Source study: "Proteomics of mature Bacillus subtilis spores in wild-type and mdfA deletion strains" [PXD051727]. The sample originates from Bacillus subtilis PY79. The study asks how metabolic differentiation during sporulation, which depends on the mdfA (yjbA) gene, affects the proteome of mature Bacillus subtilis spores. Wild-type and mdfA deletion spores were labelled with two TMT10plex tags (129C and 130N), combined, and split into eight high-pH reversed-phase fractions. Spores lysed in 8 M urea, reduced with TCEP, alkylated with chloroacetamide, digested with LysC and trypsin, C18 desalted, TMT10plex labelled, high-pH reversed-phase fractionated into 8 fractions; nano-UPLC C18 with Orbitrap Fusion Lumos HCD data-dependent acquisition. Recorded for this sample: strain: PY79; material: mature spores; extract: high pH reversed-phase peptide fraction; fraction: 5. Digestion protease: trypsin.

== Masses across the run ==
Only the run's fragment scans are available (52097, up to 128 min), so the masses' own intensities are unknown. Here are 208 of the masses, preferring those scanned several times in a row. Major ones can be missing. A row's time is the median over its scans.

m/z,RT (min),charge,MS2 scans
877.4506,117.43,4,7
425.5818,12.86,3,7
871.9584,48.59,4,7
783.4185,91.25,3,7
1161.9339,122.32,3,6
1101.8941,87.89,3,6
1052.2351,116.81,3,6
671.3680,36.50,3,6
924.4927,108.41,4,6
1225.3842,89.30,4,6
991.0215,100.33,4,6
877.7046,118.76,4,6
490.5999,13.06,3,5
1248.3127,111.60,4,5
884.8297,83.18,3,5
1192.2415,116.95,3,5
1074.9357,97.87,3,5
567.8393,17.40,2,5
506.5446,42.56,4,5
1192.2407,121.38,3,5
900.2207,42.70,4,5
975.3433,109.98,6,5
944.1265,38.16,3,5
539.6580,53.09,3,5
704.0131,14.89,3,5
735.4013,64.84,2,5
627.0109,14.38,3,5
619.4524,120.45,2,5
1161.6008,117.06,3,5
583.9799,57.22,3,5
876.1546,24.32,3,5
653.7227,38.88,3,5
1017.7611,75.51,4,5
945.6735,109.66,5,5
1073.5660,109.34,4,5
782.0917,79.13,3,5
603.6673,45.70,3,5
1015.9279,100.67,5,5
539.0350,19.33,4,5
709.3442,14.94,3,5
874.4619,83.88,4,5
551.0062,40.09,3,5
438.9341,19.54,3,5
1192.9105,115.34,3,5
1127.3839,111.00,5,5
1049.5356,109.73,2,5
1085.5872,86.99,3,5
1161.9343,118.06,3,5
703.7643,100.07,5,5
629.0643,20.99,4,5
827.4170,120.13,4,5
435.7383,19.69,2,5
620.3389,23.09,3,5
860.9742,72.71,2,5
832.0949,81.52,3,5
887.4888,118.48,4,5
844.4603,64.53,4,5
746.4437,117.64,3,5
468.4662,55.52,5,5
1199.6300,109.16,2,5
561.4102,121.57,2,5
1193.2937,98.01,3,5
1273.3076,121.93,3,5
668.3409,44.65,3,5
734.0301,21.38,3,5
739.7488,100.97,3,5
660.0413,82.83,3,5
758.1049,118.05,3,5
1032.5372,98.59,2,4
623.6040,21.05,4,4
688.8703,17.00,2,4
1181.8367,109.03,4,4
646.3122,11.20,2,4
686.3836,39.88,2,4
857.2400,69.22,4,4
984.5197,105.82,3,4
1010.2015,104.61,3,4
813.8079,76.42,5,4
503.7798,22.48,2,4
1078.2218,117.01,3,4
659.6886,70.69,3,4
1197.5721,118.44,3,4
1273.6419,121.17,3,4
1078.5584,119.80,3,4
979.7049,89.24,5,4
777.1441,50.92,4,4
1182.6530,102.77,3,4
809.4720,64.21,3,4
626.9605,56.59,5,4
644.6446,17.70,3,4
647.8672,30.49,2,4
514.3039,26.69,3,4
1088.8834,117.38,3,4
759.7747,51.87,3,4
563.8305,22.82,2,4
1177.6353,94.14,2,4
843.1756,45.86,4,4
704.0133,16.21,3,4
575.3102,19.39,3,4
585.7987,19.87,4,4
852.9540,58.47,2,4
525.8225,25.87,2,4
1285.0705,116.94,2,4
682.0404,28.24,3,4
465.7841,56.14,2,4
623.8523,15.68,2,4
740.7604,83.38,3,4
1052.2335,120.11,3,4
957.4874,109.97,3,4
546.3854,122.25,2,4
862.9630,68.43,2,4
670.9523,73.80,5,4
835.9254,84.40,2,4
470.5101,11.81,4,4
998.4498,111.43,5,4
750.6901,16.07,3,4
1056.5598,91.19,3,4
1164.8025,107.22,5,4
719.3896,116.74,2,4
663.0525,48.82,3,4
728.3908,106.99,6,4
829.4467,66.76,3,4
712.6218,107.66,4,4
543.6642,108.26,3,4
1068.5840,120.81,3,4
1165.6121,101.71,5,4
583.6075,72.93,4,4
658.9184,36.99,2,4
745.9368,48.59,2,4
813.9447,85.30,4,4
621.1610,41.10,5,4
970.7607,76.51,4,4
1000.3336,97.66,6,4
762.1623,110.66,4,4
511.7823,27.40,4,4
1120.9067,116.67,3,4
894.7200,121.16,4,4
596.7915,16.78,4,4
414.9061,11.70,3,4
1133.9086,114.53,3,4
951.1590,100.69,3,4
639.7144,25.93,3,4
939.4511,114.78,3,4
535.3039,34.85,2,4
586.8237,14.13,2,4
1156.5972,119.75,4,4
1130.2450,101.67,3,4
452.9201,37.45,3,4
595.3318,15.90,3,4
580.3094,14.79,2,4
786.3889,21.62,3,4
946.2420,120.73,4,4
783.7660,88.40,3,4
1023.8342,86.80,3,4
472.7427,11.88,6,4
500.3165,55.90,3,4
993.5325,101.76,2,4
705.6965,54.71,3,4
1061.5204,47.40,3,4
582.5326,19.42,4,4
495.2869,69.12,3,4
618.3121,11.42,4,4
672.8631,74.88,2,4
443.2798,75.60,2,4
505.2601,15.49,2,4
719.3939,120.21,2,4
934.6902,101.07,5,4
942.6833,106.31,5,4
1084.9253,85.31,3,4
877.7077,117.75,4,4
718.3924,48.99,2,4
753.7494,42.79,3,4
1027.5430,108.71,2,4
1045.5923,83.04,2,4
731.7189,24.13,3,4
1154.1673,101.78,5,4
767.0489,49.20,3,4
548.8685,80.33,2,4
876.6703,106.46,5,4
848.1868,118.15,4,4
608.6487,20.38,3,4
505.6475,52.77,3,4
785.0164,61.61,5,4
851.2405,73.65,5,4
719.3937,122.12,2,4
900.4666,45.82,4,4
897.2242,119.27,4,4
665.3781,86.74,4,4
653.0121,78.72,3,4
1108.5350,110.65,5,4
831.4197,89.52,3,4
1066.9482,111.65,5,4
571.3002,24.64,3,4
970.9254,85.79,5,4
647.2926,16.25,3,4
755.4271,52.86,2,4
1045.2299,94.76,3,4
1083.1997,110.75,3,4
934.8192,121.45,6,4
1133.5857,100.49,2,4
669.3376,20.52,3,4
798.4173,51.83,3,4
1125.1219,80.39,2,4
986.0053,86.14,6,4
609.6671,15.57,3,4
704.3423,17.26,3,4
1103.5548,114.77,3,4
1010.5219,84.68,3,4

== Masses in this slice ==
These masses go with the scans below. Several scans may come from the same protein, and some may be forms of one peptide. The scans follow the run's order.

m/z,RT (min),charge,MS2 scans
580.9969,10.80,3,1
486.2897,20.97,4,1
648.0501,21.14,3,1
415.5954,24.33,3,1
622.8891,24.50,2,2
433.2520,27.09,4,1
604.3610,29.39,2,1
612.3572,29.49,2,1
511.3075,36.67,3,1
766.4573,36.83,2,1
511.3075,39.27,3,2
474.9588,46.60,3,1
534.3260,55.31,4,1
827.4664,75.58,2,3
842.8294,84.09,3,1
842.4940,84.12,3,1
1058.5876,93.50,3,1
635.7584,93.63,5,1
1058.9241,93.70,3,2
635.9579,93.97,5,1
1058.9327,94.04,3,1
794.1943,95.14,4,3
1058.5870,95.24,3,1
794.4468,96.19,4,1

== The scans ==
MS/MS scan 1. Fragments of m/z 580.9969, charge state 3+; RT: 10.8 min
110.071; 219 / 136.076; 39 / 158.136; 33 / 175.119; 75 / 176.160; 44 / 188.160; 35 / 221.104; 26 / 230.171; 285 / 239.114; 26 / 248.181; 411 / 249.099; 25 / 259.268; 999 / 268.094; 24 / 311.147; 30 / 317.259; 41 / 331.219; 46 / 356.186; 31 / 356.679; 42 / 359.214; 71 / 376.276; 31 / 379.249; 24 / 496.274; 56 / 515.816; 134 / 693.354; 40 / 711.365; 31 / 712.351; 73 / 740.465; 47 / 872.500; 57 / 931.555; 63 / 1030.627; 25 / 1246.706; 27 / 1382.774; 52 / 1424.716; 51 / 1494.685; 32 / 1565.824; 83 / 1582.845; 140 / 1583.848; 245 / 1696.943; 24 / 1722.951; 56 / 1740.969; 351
Leading candidate: [TMT6plex]-EHTNVSSPQK[TMT6plex]R 0.99
What each peak is: 110.071 -> H immonium | 175.119 -> y1 | 230.171 -> cleaved tag | 331.219 -> a1 | 356.186 -> b4++ | 359.214 -> b1 | 379.249 -> y4++ | 496.274 -> b2 | 515.816 -> y7++ | 693.354 -> b4-H2O | 711.365 -> b4 | 740.465 -> y4-NH3 | 931.555 -> y6 | 1030.627 -> y7 | 1382.774 -> y10

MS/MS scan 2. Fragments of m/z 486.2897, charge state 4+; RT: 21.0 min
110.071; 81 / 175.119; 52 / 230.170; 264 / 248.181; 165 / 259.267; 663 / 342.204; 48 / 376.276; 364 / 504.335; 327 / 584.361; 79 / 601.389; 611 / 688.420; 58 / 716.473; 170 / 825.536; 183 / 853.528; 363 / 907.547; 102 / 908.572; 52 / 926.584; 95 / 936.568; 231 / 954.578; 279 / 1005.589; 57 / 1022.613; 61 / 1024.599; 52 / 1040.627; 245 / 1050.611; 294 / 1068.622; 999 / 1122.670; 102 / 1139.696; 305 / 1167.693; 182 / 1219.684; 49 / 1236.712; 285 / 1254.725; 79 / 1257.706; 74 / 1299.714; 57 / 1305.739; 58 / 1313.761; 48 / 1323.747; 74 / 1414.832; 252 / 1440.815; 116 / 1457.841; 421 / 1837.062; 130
Leading candidate: [TMT6plex]-K[TMT6plex]EHTNVSSPQK[TMT6plex] 0.99
What each peak is: 110.071 -> H immonium | 230.170 -> cleaved tag | 376.276 -> y1 | 504.335 -> y2 | 584.361 -> y3-NH3 | 601.389 -> y3 | 688.420 -> y4 | 716.473 -> b2 | 825.536 -> a3 | 853.528 -> b3 | 926.584 -> a4 | 936.568 -> b4-H2O | 954.578 -> b4 | 1040.627 -> a5 | 1050.611 -> b5-H2O | 1068.622 -> b5 | 1139.696 -> a6 | 1167.693 -> b6 | 1236.712 -> b7-H2O | 1254.725 -> b7 | 1323.747 -> b8-H2O

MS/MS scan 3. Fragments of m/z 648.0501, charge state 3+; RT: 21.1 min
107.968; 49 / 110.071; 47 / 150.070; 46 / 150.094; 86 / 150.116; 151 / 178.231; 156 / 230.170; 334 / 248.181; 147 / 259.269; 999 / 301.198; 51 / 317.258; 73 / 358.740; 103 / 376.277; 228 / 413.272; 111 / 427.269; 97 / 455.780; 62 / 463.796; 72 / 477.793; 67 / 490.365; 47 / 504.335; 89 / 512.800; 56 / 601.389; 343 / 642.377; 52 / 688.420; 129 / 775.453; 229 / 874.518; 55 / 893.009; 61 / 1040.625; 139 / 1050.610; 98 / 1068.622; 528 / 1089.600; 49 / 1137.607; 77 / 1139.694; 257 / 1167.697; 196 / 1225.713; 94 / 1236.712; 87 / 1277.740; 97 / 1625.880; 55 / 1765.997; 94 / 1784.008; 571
Same neutral mass as scan 2, in a different charge state and at about the same time. The peaks in common include scan 2's b5, b6, y1, y2, y3 and y4.
Leading candidate: [TMT6plex]-K[TMT6plex]EHTNVSSPQK[TMT6plex] 0.99
What each peak is: 110.071 -> H immonium | 230.170 -> cleaved tag | 301.198 -> y3++ | 358.740 -> b2++ | 376.277 -> y1 | 427.269 -> b3++ | 477.793 -> b4++ | 504.335 -> y2 | 601.389 -> y3 | 642.377 -> prec-NH3+++ | 688.420 -> y4 | 775.453 -> y5 | 874.518 -> y6 | 1040.625 -> a5 | 1050.610 -> b5-H2O | 1068.622 -> b5 | 1139.694 -> a6 | 1167.697 -> b6 | 1236.712 -> b7-H2O

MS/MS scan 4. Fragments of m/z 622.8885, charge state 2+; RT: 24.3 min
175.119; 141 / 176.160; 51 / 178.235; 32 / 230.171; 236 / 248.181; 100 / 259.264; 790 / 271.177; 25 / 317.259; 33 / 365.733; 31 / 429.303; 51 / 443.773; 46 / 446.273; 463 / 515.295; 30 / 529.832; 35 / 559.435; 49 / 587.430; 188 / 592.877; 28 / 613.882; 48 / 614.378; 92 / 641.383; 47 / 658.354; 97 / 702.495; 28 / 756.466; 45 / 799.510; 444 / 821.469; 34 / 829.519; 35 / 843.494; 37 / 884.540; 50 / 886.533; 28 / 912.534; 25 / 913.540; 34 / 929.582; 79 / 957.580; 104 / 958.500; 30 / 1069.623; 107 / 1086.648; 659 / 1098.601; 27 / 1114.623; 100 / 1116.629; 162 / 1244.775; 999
Leading candidate: [TMT6plex]-K[TMT6plex]PN[Deamidated]SALR 0.99
What each peak is: 175.119 -> y1 | 230.171 -> cleaved tag | 271.177 -> y2-NH3 | 443.773 -> b4++ | 446.273 -> y4 | 559.435 -> a1 | 587.430 -> b1 | 613.882 -> prec-H2O++ | 614.378 -> prec-NH3++ | 658.354 -> y6 | 799.510 -> b3 | 929.582 -> a5 | 957.580 -> b5 | 1244.775 -> prec

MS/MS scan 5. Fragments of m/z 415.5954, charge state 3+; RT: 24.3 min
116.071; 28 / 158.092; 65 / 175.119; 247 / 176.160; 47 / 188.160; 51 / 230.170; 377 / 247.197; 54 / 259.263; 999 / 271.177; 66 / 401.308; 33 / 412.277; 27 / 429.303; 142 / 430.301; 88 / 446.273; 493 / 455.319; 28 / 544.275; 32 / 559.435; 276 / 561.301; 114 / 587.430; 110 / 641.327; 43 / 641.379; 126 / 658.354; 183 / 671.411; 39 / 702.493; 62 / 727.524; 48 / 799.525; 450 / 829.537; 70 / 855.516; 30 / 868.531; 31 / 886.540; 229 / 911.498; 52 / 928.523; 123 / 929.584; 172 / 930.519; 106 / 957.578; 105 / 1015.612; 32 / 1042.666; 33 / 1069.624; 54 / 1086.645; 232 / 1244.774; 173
The same neutral mass as scan 4, in a different charge state and at about the same time. The peaks in common include that scan's b1, b5, y1, y4 and y6.
Leading candidate: [TMT6plex]-K[TMT6plex]PN[Deamidated]SALR 0.99
What each peak is: 158.092 -> y1-NH3 | 175.119 -> y1 | 230.170 -> cleaved tag | 271.177 -> y2-NH3 | 446.273 -> y4 | 544.275 -> y5-NH3 | 559.435 -> a1 | 561.301 -> y5 | 587.430 -> b1 | 641.327 -> y6-NH3 | 658.354 -> y6 | 868.531 -> b4-H2O | 886.540 -> b4 | 929.584 -> a5 | 957.578 -> b5 | 1244.774 -> prec

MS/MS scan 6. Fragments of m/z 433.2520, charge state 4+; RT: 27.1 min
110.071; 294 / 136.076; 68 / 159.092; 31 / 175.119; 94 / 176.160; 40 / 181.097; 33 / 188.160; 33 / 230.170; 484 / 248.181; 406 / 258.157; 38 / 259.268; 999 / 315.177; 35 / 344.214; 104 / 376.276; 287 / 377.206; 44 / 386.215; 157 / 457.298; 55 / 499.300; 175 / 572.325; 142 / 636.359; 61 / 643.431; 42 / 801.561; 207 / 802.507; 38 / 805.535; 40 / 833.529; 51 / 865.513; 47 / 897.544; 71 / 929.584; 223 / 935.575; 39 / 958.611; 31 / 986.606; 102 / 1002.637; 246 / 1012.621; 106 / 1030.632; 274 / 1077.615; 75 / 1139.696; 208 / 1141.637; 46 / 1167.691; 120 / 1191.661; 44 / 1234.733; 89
Leading candidate: [TMT6plex]-NIDK[TMT6plex]THIQM[Oxidation]R 0.99
What each peak is: 110.071 -> H immonium | 175.119 -> y1 | 230.170 -> cleaved tag | 258.157 -> y2-CH4SO | 344.214 -> b1 | 386.215 -> y3-CH4SO | 457.298 -> b2 | 499.300 -> y4-CH4SO | 572.325 -> b3 | 636.359 -> y5-CH4SO | 929.584 -> b4 | 1002.637 -> a5 | 1012.621 -> b5-H2O | 1030.632 -> b5 | 1139.696 -> a6 | 1141.637 -> y7-NH3 | 1167.691 -> b6

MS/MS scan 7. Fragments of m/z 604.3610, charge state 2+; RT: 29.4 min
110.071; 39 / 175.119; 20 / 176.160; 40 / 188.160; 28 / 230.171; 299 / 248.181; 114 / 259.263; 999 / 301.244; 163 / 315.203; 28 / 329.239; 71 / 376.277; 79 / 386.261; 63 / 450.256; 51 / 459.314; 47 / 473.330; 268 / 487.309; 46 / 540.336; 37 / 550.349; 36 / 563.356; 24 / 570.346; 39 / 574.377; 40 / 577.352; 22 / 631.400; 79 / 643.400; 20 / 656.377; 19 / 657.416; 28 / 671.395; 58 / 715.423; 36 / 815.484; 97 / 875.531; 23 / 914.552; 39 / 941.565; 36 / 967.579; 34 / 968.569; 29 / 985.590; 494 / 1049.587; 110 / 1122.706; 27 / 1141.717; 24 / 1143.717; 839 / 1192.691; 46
Leading candidate: [TMT6plex]-VGTM[Oxidation]TPK[TMT6plex] 0.99
What each peak is: 230.171 -> cleaved tag | 301.244 -> a1 | 329.239 -> b1 | 376.277 -> y1 | 386.261 -> b2 | 459.314 -> a3 | 473.330 -> y2 | 487.309 -> b3 | 570.346 -> b4-CH4SO | 574.377 -> y3 | 657.416 -> y4-CH4SO | 671.395 -> b5-CH4SO | 815.484 -> y6-CH4SO

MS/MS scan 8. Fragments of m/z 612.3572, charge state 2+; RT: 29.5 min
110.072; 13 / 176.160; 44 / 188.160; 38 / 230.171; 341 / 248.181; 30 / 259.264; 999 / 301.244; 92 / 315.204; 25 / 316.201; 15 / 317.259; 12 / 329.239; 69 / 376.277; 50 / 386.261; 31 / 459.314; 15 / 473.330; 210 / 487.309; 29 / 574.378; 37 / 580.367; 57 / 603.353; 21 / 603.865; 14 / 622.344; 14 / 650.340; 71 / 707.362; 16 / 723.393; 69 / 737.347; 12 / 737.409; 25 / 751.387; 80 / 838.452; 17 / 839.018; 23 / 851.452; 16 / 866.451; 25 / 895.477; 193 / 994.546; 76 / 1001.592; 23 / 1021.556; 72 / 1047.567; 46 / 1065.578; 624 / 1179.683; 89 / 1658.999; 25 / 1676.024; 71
Against scan 7, this peptide measures about 15.99 Da heavier. Recurring here: scan 7's b1, b2, b3, y1, y2 and y3.
Leading candidate: [TMT6plex]-VGTM[Dioxidation]TPK[TMT6plex] 0.90
What each peak is: 230.171 -> cleaved tag | 301.244 -> a1 | 329.239 -> b1 | 376.277 -> y1 | 386.261 -> b2 | 459.314 -> a3 | 473.330 -> y2 | 487.309 -> b3 | 574.378 -> y3 | 603.353 -> prec-H2O++ | 622.344 -> a4 | 650.340 -> b4 | 723.393 -> a5 | 737.409 -> y4 | 751.387 -> b5 | 838.452 -> y5 | 895.477 -> y6

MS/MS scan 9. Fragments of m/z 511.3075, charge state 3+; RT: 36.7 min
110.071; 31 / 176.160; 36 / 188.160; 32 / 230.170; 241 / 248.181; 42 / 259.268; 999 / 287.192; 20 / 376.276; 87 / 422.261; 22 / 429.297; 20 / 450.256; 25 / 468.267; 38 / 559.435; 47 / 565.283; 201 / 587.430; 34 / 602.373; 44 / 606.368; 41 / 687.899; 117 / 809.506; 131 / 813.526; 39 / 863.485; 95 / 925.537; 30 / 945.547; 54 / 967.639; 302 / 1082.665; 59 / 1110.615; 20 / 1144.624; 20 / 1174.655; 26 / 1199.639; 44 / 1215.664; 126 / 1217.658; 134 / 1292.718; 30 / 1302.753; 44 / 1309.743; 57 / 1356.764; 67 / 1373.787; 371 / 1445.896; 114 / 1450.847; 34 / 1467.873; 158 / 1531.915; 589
Leading candidate: [TMT6plex]-GYN[Deamidated]SFK[TMT6plex]K[TMT6plex] 0.98
What each peak is: 230.170 -> cleaved tag | 287.192 -> b1 | 376.276 -> y1 | 422.261 -> a2 | 450.256 -> b2 | 565.283 -> b3 | 967.639 -> y4 | 1082.665 -> y5 | 1531.915 -> prec

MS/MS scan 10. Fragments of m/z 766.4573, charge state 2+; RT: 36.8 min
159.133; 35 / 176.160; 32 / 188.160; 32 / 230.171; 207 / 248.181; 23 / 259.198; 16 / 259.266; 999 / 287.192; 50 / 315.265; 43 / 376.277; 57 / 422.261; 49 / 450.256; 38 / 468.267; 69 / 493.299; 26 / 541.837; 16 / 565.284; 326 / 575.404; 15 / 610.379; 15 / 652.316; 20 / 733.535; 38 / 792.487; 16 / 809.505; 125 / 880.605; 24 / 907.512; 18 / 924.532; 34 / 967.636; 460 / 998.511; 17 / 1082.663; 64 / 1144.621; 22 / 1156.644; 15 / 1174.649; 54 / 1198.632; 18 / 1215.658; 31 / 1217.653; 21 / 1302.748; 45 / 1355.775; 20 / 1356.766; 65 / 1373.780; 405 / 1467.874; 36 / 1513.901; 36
The same neutral mass as scan 9, in a different charge state and at about the same time. Shared peaks include that scan's b1, b2, b3, y1, y4 and y5.
Leading candidate: [TMT6plex]-GYN[Deamidated]SFK[TMT6plex]K[TMT6plex] 0.99
What each peak is: 230.171 -> cleaved tag | 259.198 -> a1 | 287.192 -> b1 | 376.277 -> y1 | 422.261 -> a2 | 450.256 -> b2 | 541.837 -> y5++ | 565.284 -> b3 | 652.316 -> b4 | 733.535 -> y2 | 880.605 -> y3 | 967.636 -> y4 | 1082.663 -> y5 | 1156.644 -> b6

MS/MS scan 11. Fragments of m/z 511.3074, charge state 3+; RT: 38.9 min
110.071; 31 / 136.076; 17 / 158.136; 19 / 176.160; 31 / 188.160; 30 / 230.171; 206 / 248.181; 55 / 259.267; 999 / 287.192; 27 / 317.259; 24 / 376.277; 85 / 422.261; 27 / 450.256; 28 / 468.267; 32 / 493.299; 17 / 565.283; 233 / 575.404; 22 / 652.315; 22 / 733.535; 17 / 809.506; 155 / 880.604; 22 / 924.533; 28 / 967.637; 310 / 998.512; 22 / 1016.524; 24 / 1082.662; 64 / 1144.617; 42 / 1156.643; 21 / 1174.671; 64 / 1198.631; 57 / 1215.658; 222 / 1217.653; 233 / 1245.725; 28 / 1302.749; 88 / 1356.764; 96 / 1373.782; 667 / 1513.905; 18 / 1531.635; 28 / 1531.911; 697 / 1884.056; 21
The same precursor as scan 9, but 2 min later. Recurring here: that scan's b1, b2, b3, y1, y4 and y5.
Leading candidate: [TMT6plex]-GYN[Deamidated]SFK[TMT6plex]K[TMT6plex] 0.99
What each peak is: 136.076 -> Y immonium | 230.171 -> cleaved tag | 287.192 -> b1 | 376.277 -> y1 | 422.261 -> a2 | 450.256 -> b2 | 565.283 -> b3 | 652.315 -> b4 | 733.535 -> y2 | 880.604 -> y3 | 967.637 -> y4 | 1082.662 -> y5 | 1156.643 -> b6 | 1245.725 -> y6 | 1531.911 -> prec

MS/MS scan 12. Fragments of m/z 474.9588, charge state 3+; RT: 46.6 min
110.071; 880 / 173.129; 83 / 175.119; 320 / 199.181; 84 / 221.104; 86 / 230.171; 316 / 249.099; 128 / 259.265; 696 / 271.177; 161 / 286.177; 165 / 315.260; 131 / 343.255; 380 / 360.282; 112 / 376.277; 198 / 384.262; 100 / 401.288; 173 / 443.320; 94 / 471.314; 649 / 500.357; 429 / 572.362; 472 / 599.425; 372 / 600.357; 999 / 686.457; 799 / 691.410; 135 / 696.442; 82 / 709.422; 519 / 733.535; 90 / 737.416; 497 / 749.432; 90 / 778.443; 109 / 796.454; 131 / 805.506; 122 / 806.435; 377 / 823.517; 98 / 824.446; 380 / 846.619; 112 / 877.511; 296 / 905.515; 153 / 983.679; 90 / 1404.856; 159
Leading candidate: [TMT6plex]-LQEHSVVLIR 0.99
What each peak is: 110.071 -> H immonium | 175.119 -> y1 | 230.171 -> cleaved tag | 271.177 -> y2-NH3 | 286.177 -> internal SVV | 315.260 -> a1 | 343.255 -> b1 | 384.262 -> y3-NH3 | 401.288 -> y3 | 443.320 -> a2 | 471.314 -> b2 | 500.357 -> y4 | 572.362 -> a3 | 599.425 -> y5 | 600.357 -> b3 | 686.457 -> y6 | 709.422 -> a4 | 737.416 -> b4 | 796.454 -> a5 | 805.506 -> y7-H2O | 806.435 -> b5-H2O | 823.517 -> y7 | 824.446 -> b5

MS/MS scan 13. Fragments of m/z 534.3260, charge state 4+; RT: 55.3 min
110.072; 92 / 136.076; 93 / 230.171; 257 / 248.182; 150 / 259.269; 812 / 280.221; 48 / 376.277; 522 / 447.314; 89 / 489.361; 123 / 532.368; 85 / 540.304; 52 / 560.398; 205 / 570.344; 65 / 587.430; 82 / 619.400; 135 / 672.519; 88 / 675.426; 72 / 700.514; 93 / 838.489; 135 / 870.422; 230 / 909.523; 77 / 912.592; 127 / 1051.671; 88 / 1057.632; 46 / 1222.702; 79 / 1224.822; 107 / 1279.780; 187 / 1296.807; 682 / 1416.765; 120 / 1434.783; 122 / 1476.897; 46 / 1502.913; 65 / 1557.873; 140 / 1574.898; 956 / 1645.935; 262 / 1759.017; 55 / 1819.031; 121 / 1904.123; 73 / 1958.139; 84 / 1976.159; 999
Leading candidate: [TMT6plex]-K[TMT6plex]IPDRIDYDAIK[TMT6plex] 0.99
What each peak is: 136.076 -> Y immonium | 230.171 -> cleaved tag | 376.277 -> y1 | 489.361 -> y2 | 560.398 -> y3 | 587.430 -> b1 | 672.519 -> a2 | 675.426 -> y4 | 700.514 -> b2 | 838.489 -> y5 | 912.592 -> b4 | 1051.671 -> b5-NH3 | 1222.702 -> y8 | 1279.780 -> b7-NH3 | 1296.807 -> b7 | 1416.765 -> y10-H2O | 1434.783 -> y10 | 1557.873 -> b9-NH3 | 1574.898 -> b9 | 1645.935 -> b10 | 1759.017 -> b11

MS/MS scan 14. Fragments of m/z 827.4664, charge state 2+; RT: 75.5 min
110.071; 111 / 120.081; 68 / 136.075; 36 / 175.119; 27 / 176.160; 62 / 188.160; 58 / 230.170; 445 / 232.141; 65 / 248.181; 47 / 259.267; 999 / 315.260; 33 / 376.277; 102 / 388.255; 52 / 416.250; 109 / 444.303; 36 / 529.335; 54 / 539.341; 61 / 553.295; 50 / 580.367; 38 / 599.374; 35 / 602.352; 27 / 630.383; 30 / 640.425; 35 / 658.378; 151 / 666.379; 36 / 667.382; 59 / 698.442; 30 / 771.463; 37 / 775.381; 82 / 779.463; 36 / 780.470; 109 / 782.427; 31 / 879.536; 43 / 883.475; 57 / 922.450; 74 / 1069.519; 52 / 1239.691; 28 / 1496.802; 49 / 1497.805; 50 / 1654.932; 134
Leading candidate: [TMT6plex]-WLEITNEYK[TMT6plex] 0.99
What each peak is: 136.075 -> Y immonium | 230.170 -> cleaved tag | 376.277 -> y1 | 388.255 -> a1 | 416.250 -> b1 | 529.335 -> b2 | 539.341 -> y2 | 630.383 -> a3 | 658.378 -> b3 | 771.463 -> b4 | 782.427 -> y4 | 883.475 -> y5

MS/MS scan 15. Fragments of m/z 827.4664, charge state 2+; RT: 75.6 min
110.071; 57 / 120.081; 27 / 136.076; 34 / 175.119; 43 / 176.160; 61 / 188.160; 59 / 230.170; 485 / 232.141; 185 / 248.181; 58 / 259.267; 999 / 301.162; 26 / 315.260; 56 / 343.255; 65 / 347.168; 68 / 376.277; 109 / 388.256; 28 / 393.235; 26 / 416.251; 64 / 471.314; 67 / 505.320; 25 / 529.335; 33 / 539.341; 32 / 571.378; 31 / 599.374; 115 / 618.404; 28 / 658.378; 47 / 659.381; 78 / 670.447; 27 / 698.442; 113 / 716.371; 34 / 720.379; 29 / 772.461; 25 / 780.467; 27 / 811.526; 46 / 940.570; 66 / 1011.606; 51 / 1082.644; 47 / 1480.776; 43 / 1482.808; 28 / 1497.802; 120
Same precursor as scan 14 and at about the same time. The peaks in common include that scan's b1, b2, b3, y1 and y2.
Leading candidate: [TMT6plex]-WLEITNEYK[TMT6plex] 0.85; [TMT6plex]-WLEESIQYK[TMT6plex] 0.05
More than one sequence is compatible with the scan.
What each peak is, assuming the first: 136.076 -> Y immonium | 230.170 -> cleaved tag | 376.277 -> y1 | 388.256 -> a1 | 416.251 -> b1 | 529.335 -> b2 | 539.341 -> y2 | 658.378 -> b3

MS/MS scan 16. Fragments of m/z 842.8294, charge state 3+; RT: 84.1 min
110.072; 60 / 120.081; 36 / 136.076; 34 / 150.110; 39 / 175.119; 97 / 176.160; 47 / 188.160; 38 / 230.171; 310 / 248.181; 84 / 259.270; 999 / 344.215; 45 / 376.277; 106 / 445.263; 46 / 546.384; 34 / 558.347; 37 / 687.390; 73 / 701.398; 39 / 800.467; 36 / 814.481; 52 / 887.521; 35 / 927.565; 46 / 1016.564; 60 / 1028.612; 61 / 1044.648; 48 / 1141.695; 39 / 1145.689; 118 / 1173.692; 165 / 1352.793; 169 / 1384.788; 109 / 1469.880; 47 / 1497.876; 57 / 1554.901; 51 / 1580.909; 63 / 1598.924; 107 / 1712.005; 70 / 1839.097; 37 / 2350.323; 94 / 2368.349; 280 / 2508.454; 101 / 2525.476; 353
Leading candidate: [TMT6plex]-NTLEK[TMT6plex]EPNLTLLQGIVER picked at isotope +1 0.99
What each peak is: 175.119 -> y1 | 230.171 -> cleaved tag | 344.215 -> b1 | 445.263 -> b2 | 558.347 -> b3 | 687.390 -> b4 | 701.398 -> y6 | 814.481 -> y7 | 927.565 -> y8 | 1028.612 -> y9 | 1044.648 -> b5 | 1141.695 -> y10 | 1145.689 -> a6 | 1173.692 -> b6 | 1352.793 -> y12 | 1384.788 -> b8 | 1469.880 -> a9 | 1497.876 -> b9 | 1580.909 -> b10-H2O | 1598.924 -> b10 | 1712.005 -> b11 | 1839.097 -> y14 | 2525.476 -> prec

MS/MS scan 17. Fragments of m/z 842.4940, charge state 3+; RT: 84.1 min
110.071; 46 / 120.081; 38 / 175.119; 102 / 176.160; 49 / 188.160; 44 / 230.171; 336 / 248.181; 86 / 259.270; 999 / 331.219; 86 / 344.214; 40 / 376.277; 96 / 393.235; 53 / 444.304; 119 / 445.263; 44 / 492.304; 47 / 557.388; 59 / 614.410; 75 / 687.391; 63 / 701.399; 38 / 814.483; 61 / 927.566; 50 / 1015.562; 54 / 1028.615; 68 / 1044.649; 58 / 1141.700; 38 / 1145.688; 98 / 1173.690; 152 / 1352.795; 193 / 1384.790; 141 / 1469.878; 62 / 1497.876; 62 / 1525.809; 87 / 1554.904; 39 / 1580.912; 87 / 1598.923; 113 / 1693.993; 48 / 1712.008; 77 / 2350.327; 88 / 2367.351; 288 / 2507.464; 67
Leading candidate: [TMT6plex]-NTLEK[TMT6plex]EPNLTLLQGIVER 0.99
What each peak is: 175.119 -> y1 | 230.171 -> cleaved tag | 344.214 -> b1 | 445.263 -> b2 | 687.391 -> b4 | 701.399 -> y6 | 814.483 -> y7 | 927.566 -> y8 | 1028.615 -> y9 | 1044.649 -> b5 | 1141.700 -> y10 | 1173.690 -> b6 | 1352.795 -> y12 | 1384.790 -> b8 | 1469.878 -> a9 | 1497.876 -> b9 | 1580.912 -> b10-H2O | 1598.923 -> b10 | 1693.993 -> b11-H2O | 1712.008 -> b11

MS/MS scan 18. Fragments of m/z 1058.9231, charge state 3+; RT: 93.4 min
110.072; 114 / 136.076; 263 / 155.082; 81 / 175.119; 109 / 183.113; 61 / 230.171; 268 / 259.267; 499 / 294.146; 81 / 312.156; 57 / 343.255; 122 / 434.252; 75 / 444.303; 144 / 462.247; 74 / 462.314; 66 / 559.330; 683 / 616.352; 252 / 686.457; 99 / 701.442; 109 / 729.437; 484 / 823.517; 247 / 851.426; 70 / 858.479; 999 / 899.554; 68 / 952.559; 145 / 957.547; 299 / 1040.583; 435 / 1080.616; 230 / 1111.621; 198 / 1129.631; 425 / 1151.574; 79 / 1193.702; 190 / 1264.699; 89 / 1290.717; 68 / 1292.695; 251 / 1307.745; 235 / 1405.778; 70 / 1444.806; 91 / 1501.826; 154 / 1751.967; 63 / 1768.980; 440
Leading candidate: [TMT6plex]-LTN[Deamidated]GIEVTAYIPGIGHNLQEHSVVLIR picked at isotope +1 0.90
What each peak is: 110.072 -> H immonium | 136.076 -> Y immonium | 155.082 -> internal PG | 175.119 -> y1 | 230.171 -> cleaved tag | 343.255 -> b1 | 444.303 -> b2 | 462.247 -> internal PGIGH | 559.330 -> b3 | 616.352 -> b4 | 686.457 -> y6 | 701.442 -> a5 | 729.437 -> b5 | 823.517 -> y7 | 858.479 -> b6 | 952.559 -> y8 | 957.547 -> b7 | 1040.583 -> b8-H2O | 1080.616 -> y9 | 1129.631 -> b9 | 1193.702 -> y10 | 1264.699 -> a10 | 1290.717 -> y11-NH3 | 1292.695 -> b10 | 1307.745 -> y11 | 1405.778 -> b11 | 1444.806 -> y12 | 1501.826 -> y13 | 1751.967 -> y16-NH3 | 1768.980 -> y16

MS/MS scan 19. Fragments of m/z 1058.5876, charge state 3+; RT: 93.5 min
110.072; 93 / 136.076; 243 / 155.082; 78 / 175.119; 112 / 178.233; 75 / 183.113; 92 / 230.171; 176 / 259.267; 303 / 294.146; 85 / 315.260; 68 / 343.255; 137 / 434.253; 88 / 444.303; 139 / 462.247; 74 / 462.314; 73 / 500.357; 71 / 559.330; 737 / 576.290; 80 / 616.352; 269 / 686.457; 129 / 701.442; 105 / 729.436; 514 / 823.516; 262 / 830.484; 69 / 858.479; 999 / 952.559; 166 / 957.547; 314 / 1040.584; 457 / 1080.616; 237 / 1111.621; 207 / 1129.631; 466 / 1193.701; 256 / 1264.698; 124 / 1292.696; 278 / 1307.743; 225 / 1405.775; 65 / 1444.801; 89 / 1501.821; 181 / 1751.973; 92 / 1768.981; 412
Relative to scan 12, this peptide measures about 1750.89 Da heavier. Recurring here: that scan's b1, y1, y4, y6 and y7.
Leading candidate: [TMT6plex]-LTN[Deamidated]GIEVTAYIPGIGHNLQEHSVVLIR 0.99
What each peak is: 110.072 -> H immonium | 136.076 -> Y immonium | 155.082 -> internal PG | 175.119 -> y1 | 230.171 -> cleaved tag | 315.260 -> a1 | 343.255 -> b1 | 444.303 -> b2 | 462.247 -> internal PGIGH | 500.357 -> y4 | 559.330 -> b3 | 576.290 -> internal PGIGHN | 616.352 -> b4 | 686.457 -> y6 | 701.442 -> a5 | 729.436 -> b5 | 823.516 -> y7 | 830.484 -> a6 | 858.479 -> b6 | 952.559 -> y8 | 957.547 -> b7 | 1040.584 -> b8-H2O | 1080.616 -> y9 | 1129.631 -> b9 | 1193.701 -> y10 | 1264.698 -> a10 | 1292.696 -> b10 | 1307.743 -> y11 | 1405.775 -> b11 | 1444.801 -> y12 | 1501.821 -> y13 | 1751.973 -> y16-NH3 | 1768.981 -> y16

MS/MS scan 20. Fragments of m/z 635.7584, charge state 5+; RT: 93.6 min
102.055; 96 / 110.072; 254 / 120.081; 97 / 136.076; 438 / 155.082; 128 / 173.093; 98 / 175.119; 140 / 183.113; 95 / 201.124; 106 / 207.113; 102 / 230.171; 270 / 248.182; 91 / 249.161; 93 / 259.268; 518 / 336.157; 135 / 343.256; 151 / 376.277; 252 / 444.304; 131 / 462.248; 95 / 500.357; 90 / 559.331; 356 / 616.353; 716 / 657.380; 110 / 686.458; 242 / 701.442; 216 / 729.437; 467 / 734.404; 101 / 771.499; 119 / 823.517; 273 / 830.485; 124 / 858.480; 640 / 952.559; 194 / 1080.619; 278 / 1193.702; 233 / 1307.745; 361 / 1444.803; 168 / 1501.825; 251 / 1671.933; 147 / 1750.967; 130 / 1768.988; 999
Leading candidate: [TMT6plex]-LTN[Deamidated]GIEVTAYIPGIGHNLQEHSVVLIR picked at isotope +1 0.90
What each peak is: 102.055 -> E immonium | 110.072 -> H immonium | 136.076 -> Y immonium | 155.082 -> internal PG | 173.093 -> internal TA | 175.119 -> y1 | 183.113 -> internal VT-H2O | 201.124 -> internal VT | 230.171 -> cleaved tag | 336.157 -> internal TAY | 343.256 -> b1 | 444.304 -> b2 | 462.248 -> internal PGIGH | 500.357 -> y4 | 559.331 -> b3 | 616.353 -> b4 | 686.458 -> y6 | 701.442 -> a5 | 729.437 -> b5 | 823.517 -> y7 | 830.485 -> a6 | 858.480 -> b6 | 952.559 -> y8 | 1080.619 -> y9 | 1193.702 -> y10 | 1307.745 -> y11 | 1444.803 -> y12 | 1501.825 -> y13 | 1671.933 -> y15 | 1750.967 -> y16-H2O | 1768.988 -> y16

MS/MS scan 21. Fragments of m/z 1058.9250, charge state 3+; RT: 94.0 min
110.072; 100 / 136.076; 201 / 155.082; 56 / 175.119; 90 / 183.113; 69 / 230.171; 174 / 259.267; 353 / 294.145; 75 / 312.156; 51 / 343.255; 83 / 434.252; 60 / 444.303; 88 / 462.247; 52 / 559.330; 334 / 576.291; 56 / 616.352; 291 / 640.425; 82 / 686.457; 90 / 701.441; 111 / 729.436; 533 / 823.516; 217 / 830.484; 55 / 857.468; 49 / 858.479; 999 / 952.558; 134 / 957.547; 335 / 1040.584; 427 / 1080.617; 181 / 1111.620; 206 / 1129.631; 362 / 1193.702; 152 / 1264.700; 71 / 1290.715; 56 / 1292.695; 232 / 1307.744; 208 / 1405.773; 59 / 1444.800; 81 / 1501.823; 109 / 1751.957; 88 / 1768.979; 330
Leading candidate: [TMT6plex]-LTN[Deamidated]GIEVTAYIPGIGHNLQEHSVVLIR picked at isotope +1 0.90
What each peak is: 110.072 -> H immonium | 136.076 -> Y immonium | 155.082 -> internal PG | 175.119 -> y1 | 230.171 -> cleaved tag | 343.255 -> b1 | 444.303 -> b2 | 462.247 -> internal PGIGH | 559.330 -> b3 | 576.291 -> internal PGIGHN | 616.352 -> b4 | 686.457 -> y6 | 701.441 -> a5 | 729.436 -> b5 | 823.516 -> y7 | 830.484 -> a6 | 858.479 -> b6 | 952.558 -> y8 | 957.547 -> b7 | 1040.584 -> b8-H2O | 1080.617 -> y9 | 1129.631 -> b9 | 1193.702 -> y10 | 1264.700 -> a10 | 1290.715 -> y11-NH3 | 1292.695 -> b10 | 1307.744 -> y11 | 1405.773 -> b11 | 1444.800 -> y12 | 1501.823 -> y13 | 1751.957 -> y16-NH3 | 1768.979 -> y16

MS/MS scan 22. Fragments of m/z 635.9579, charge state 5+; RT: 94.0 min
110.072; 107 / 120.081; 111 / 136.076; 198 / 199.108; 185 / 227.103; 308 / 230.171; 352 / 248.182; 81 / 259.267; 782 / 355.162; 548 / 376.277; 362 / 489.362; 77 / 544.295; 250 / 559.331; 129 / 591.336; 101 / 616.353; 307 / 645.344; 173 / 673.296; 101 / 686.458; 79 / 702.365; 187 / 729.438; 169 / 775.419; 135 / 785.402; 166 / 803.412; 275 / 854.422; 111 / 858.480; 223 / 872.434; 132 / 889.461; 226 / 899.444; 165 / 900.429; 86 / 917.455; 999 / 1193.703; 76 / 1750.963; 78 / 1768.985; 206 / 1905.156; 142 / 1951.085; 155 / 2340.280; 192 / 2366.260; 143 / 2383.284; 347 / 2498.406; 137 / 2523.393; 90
Leading candidate: [TMT6plex]-LTN[Deamidated]GIEVTAYIPGIGHNLQEHSVVLIR picked at isotope +2 0.65; another sequence or form 0.35
What each peak is: 110.072 -> H immonium | 136.076 -> Y immonium | 230.171 -> cleaved tag | 559.331 -> b3 | 616.353 -> b4 | 686.458 -> y6 | 729.438 -> b5 | 858.480 -> b6 | 1193.703 -> y10 | 1750.963 -> y16-H2O | 1768.985 -> y16

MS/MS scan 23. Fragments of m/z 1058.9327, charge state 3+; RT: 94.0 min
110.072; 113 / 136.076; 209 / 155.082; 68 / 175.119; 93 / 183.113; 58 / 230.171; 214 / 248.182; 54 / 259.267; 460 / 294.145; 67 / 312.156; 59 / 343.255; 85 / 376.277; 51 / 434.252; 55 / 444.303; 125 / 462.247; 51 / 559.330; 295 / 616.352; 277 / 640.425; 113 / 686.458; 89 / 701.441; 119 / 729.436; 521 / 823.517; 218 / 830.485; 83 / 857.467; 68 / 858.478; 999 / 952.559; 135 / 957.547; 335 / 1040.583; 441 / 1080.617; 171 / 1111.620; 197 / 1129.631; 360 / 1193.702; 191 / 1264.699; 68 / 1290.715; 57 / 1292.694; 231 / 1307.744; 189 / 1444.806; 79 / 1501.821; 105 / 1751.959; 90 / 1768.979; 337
Leading candidate: [TMT6plex]-LTN[Deamidated]GIEVTAYIPGIGHNLQEHSVVLIR picked at isotope +1 0.90
What each peak is: 110.072 -> H immonium | 136.076 -> Y immonium | 155.082 -> internal PG | 175.119 -> y1 | 230.171 -> cleaved tag | 343.255 -> b1 | 444.303 -> b2 | 462.247 -> internal PGIGH | 559.330 -> b3 | 616.352 -> b4 | 686.458 -> y6 | 701.441 -> a5 | 729.436 -> b5 | 823.517 -> y7 | 830.485 -> a6 | 858.478 -> b6 | 952.559 -> y8 | 957.547 -> b7 | 1040.583 -> b8-H2O | 1080.617 -> y9 | 1129.631 -> b9 | 1193.702 -> y10 | 1264.699 -> a10 | 1290.715 -> y11-NH3 | 1292.694 -> b10 | 1307.744 -> y11 | 1444.806 -> y12 | 1501.821 -> y13 | 1751.959 -> y16-NH3 | 1768.979 -> y16

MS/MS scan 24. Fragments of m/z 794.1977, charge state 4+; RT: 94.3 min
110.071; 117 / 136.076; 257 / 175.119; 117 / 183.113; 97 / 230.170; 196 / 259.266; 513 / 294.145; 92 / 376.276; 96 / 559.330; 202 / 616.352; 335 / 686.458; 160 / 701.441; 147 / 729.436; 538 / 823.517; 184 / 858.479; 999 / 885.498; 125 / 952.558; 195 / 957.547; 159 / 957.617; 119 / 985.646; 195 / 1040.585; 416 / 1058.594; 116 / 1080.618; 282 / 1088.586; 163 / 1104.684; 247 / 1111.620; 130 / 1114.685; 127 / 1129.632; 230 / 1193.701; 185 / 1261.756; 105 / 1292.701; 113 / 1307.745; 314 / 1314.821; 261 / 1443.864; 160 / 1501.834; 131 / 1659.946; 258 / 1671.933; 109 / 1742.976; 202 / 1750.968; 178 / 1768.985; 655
The same neutral mass as scan 19, at another charge. Shared peaks include scan 19's y6, y7, y8, y9, y10, y11, y13 and y16.
Leading candidate: [TMT6plex]-LTN[Deamidated]GIEVTAYIPGIGHNLQEHSVVLIR 0.95
What each peak is: 110.071 -> H immonium | 136.076 -> Y immonium | 175.119 -> y1 | 230.170 -> cleaved tag | 559.330 -> b3 | 616.352 -> b4 | 686.458 -> y6 | 701.441 -> a5 | 729.436 -> b5 | 823.517 -> y7 | 858.479 -> b6 | 952.558 -> y8 | 957.547 -> b7 | 1040.585 -> b8-H2O | 1058.594 -> b8 | 1080.618 -> y9 | 1129.632 -> b9 | 1193.701 -> y10 | 1292.701 -> b10 | 1307.745 -> y11 | 1501.834 -> y13 | 1671.933 -> y15 | 1750.968 -> y16-H2O | 1768.985 -> y16

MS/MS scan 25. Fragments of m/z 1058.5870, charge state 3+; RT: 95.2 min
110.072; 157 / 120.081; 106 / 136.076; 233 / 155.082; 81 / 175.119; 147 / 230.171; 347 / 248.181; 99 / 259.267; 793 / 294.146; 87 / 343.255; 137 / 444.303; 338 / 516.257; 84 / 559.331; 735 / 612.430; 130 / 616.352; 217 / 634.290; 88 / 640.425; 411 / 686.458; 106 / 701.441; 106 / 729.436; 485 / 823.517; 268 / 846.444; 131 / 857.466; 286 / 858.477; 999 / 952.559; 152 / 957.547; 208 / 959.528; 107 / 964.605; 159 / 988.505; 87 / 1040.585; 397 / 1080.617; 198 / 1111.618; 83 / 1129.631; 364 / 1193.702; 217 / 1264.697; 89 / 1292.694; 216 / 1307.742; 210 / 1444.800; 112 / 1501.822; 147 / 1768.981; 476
Same precursor as scan 19, but 2 min later. The peaks in common include scan 19's y7, y8, y9, y10, y11, y12, y13 and y16.
Leading candidate: [TMT6plex]-LTN[Deamidated]GIEVTAYIPGIGHNLQEHSVVLIR 0.99
What each peak is: 110.072 -> H immonium | 136.076 -> Y immonium | 155.082 -> internal PG | 175.119 -> y1 | 230.171 -> cleaved tag | 343.255 -> b1 | 444.303 -> b2 | 559.331 -> b3 | 616.352 -> b4 | 686.458 -> y6 | 701.441 -> a5 | 729.436 -> b5 | 823.517 -> y7 | 858.477 -> b6 | 952.559 -> y8 | 957.547 -> b7 | 1040.585 -> b8-H2O | 1080.617 -> y9 | 1129.631 -> b9 | 1193.702 -> y10 | 1264.697 -> a10 | 1292.694 -> b10 | 1307.742 -> y11 | 1444.800 -> y12 | 1501.822 -> y13 | 1768.981 -> y16

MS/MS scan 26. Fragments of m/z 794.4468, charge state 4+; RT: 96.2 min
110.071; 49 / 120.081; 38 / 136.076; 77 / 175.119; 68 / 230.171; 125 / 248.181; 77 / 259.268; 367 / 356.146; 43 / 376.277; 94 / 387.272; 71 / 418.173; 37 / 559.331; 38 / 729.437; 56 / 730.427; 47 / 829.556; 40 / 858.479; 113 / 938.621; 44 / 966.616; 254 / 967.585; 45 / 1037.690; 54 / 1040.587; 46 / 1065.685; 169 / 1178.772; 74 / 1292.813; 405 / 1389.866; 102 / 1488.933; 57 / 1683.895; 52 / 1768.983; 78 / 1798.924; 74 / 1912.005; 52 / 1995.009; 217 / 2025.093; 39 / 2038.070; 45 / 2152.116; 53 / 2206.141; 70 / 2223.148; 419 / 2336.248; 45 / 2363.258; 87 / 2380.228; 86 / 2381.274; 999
Leading candidate: [TMT6plex]-LTN[Deamidated]GIEVTAYIPGIGHNLQEHSVVLIR picked at isotope +1 0.50; another sequence or form 0.50
What each peak is: 110.071 -> H immonium | 136.076 -> Y immonium | 175.119 -> y1 | 230.171 -> cleaved tag | 559.331 -> b3 | 729.437 -> b5 | 858.479 -> b6 | 1040.587 -> b8-H2O | 1768.983 -> y16

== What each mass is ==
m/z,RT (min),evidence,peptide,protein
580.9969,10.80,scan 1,[TMT6plex]-EHTNVSSPQK[TMT6plex]R,rpsL
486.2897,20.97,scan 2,[TMT6plex]-K[TMT6plex]EHTNVSSPQK[TMT6plex],rpsL
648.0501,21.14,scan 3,[TMT6plex]-K[TMT6plex]EHTNVSSPQK[TMT6plex],rpsL
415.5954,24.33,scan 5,[TMT6plex]-K[TMT6plex]PN[Deamidated]SALR,rpsL
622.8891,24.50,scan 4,[TMT6plex]-K[TMT6plex]PN[Deamidated]SALR,rpsL
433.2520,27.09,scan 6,[TMT6plex]-NIDK[TMT6plex]THIQM[Oxidation]R,mnmG
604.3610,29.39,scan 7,[TMT6plex]-VGTM[Oxidation]TPK[TMT6plex],rpsL
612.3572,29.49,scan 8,[TMT6plex]-VGTM[Dioxidation]TPK[TMT6plex],rpsL
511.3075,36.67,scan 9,[TMT6plex]-GYN[Deamidated]SFK[TMT6plex]K[TMT6plex],rpsL
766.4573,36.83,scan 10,[TMT6plex]-GYN[Deamidated]SFK[TMT6plex]K[TMT6plex],rpsL
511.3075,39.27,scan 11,[TMT6plex]-GYN[Deamidated]SFK[TMT6plex]K[TMT6plex],rpsL
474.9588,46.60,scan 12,[TMT6plex]-LQEHSVVLIR,rpsL
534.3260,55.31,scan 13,[TMT6plex]-K[TMT6plex]IPDRIDYDAIK[TMT6plex],mnmG
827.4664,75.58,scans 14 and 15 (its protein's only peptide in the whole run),[TMT6plex]-WLEITNEYK[TMT6plex],cotP (rests on one peptide)
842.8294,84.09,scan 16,[TMT6plex]-NTLEK[TMT6plex]EPNLTLLQGIVER picked at isotope +1,mnmG
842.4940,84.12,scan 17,[TMT6plex]-NTLEK[TMT6plex]EPNLTLLQGIVER,mnmG
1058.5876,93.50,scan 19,[TMT6plex]-LTN[Deamidated]GIEVTAYIPGIGHNLQEHSVVLIR,rpsL
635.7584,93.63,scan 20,[TMT6plex]-LTN[Deamidated]GIEVTAYIPGIGHNLQEHSVVLIR picked at isotope +1,rpsL
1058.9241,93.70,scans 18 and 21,[TMT6plex]-LTN[Deamidated]GIEVTAYIPGIGHNLQEHSVVLIR picked at isotope +1,rpsL
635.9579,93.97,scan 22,[TMT6plex]-LTN[Deamidated]GIEVTAYIPGIGHNLQEHSVVLIR picked at isotope +2 (uncertain),"rpsL, if the peptide is right"
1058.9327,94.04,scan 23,[TMT6plex]-LTN[Deamidated]GIEVTAYIPGIGHNLQEHSVVLIR picked at isotope +1,rpsL
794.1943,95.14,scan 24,[TMT6plex]-LTN[Deamidated]GIEVTAYIPGIGHNLQEHSVVLIR,rpsL
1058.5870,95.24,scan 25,[TMT6plex]-LTN[Deamidated]GIEVTAYIPGIGHNLQEHSVVLIR,rpsL
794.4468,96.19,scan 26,[TMT6plex]-LTN[Deamidated]GIEVTAYIPGIGHNLQEHSVVLIR picked at isotope +1 (uncertain),"rpsL, if the peptide is right"

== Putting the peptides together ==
- Scans 1, 2, 3, 4, 5, 7, 8, 9, 10, 11, 12, 18, 19, 20, 21, 23, 24 and 25: 7 peptides of Small ribosomal subunit protein uS12 (rpsL, P21472). These scans cover residues 27-44, 50-63 and 70-96 of its 138 residues. Scans 22 and 26 may belong here too.
- Scans 6, 13, 16 and 17: 3 peptides of tRNA uridine 5-carboxymethylaminomethyl modification enzyme MnmG (mnmG, P25812). These scans cover residues 74-83, 111-128 and 568-579 of its 628 residues.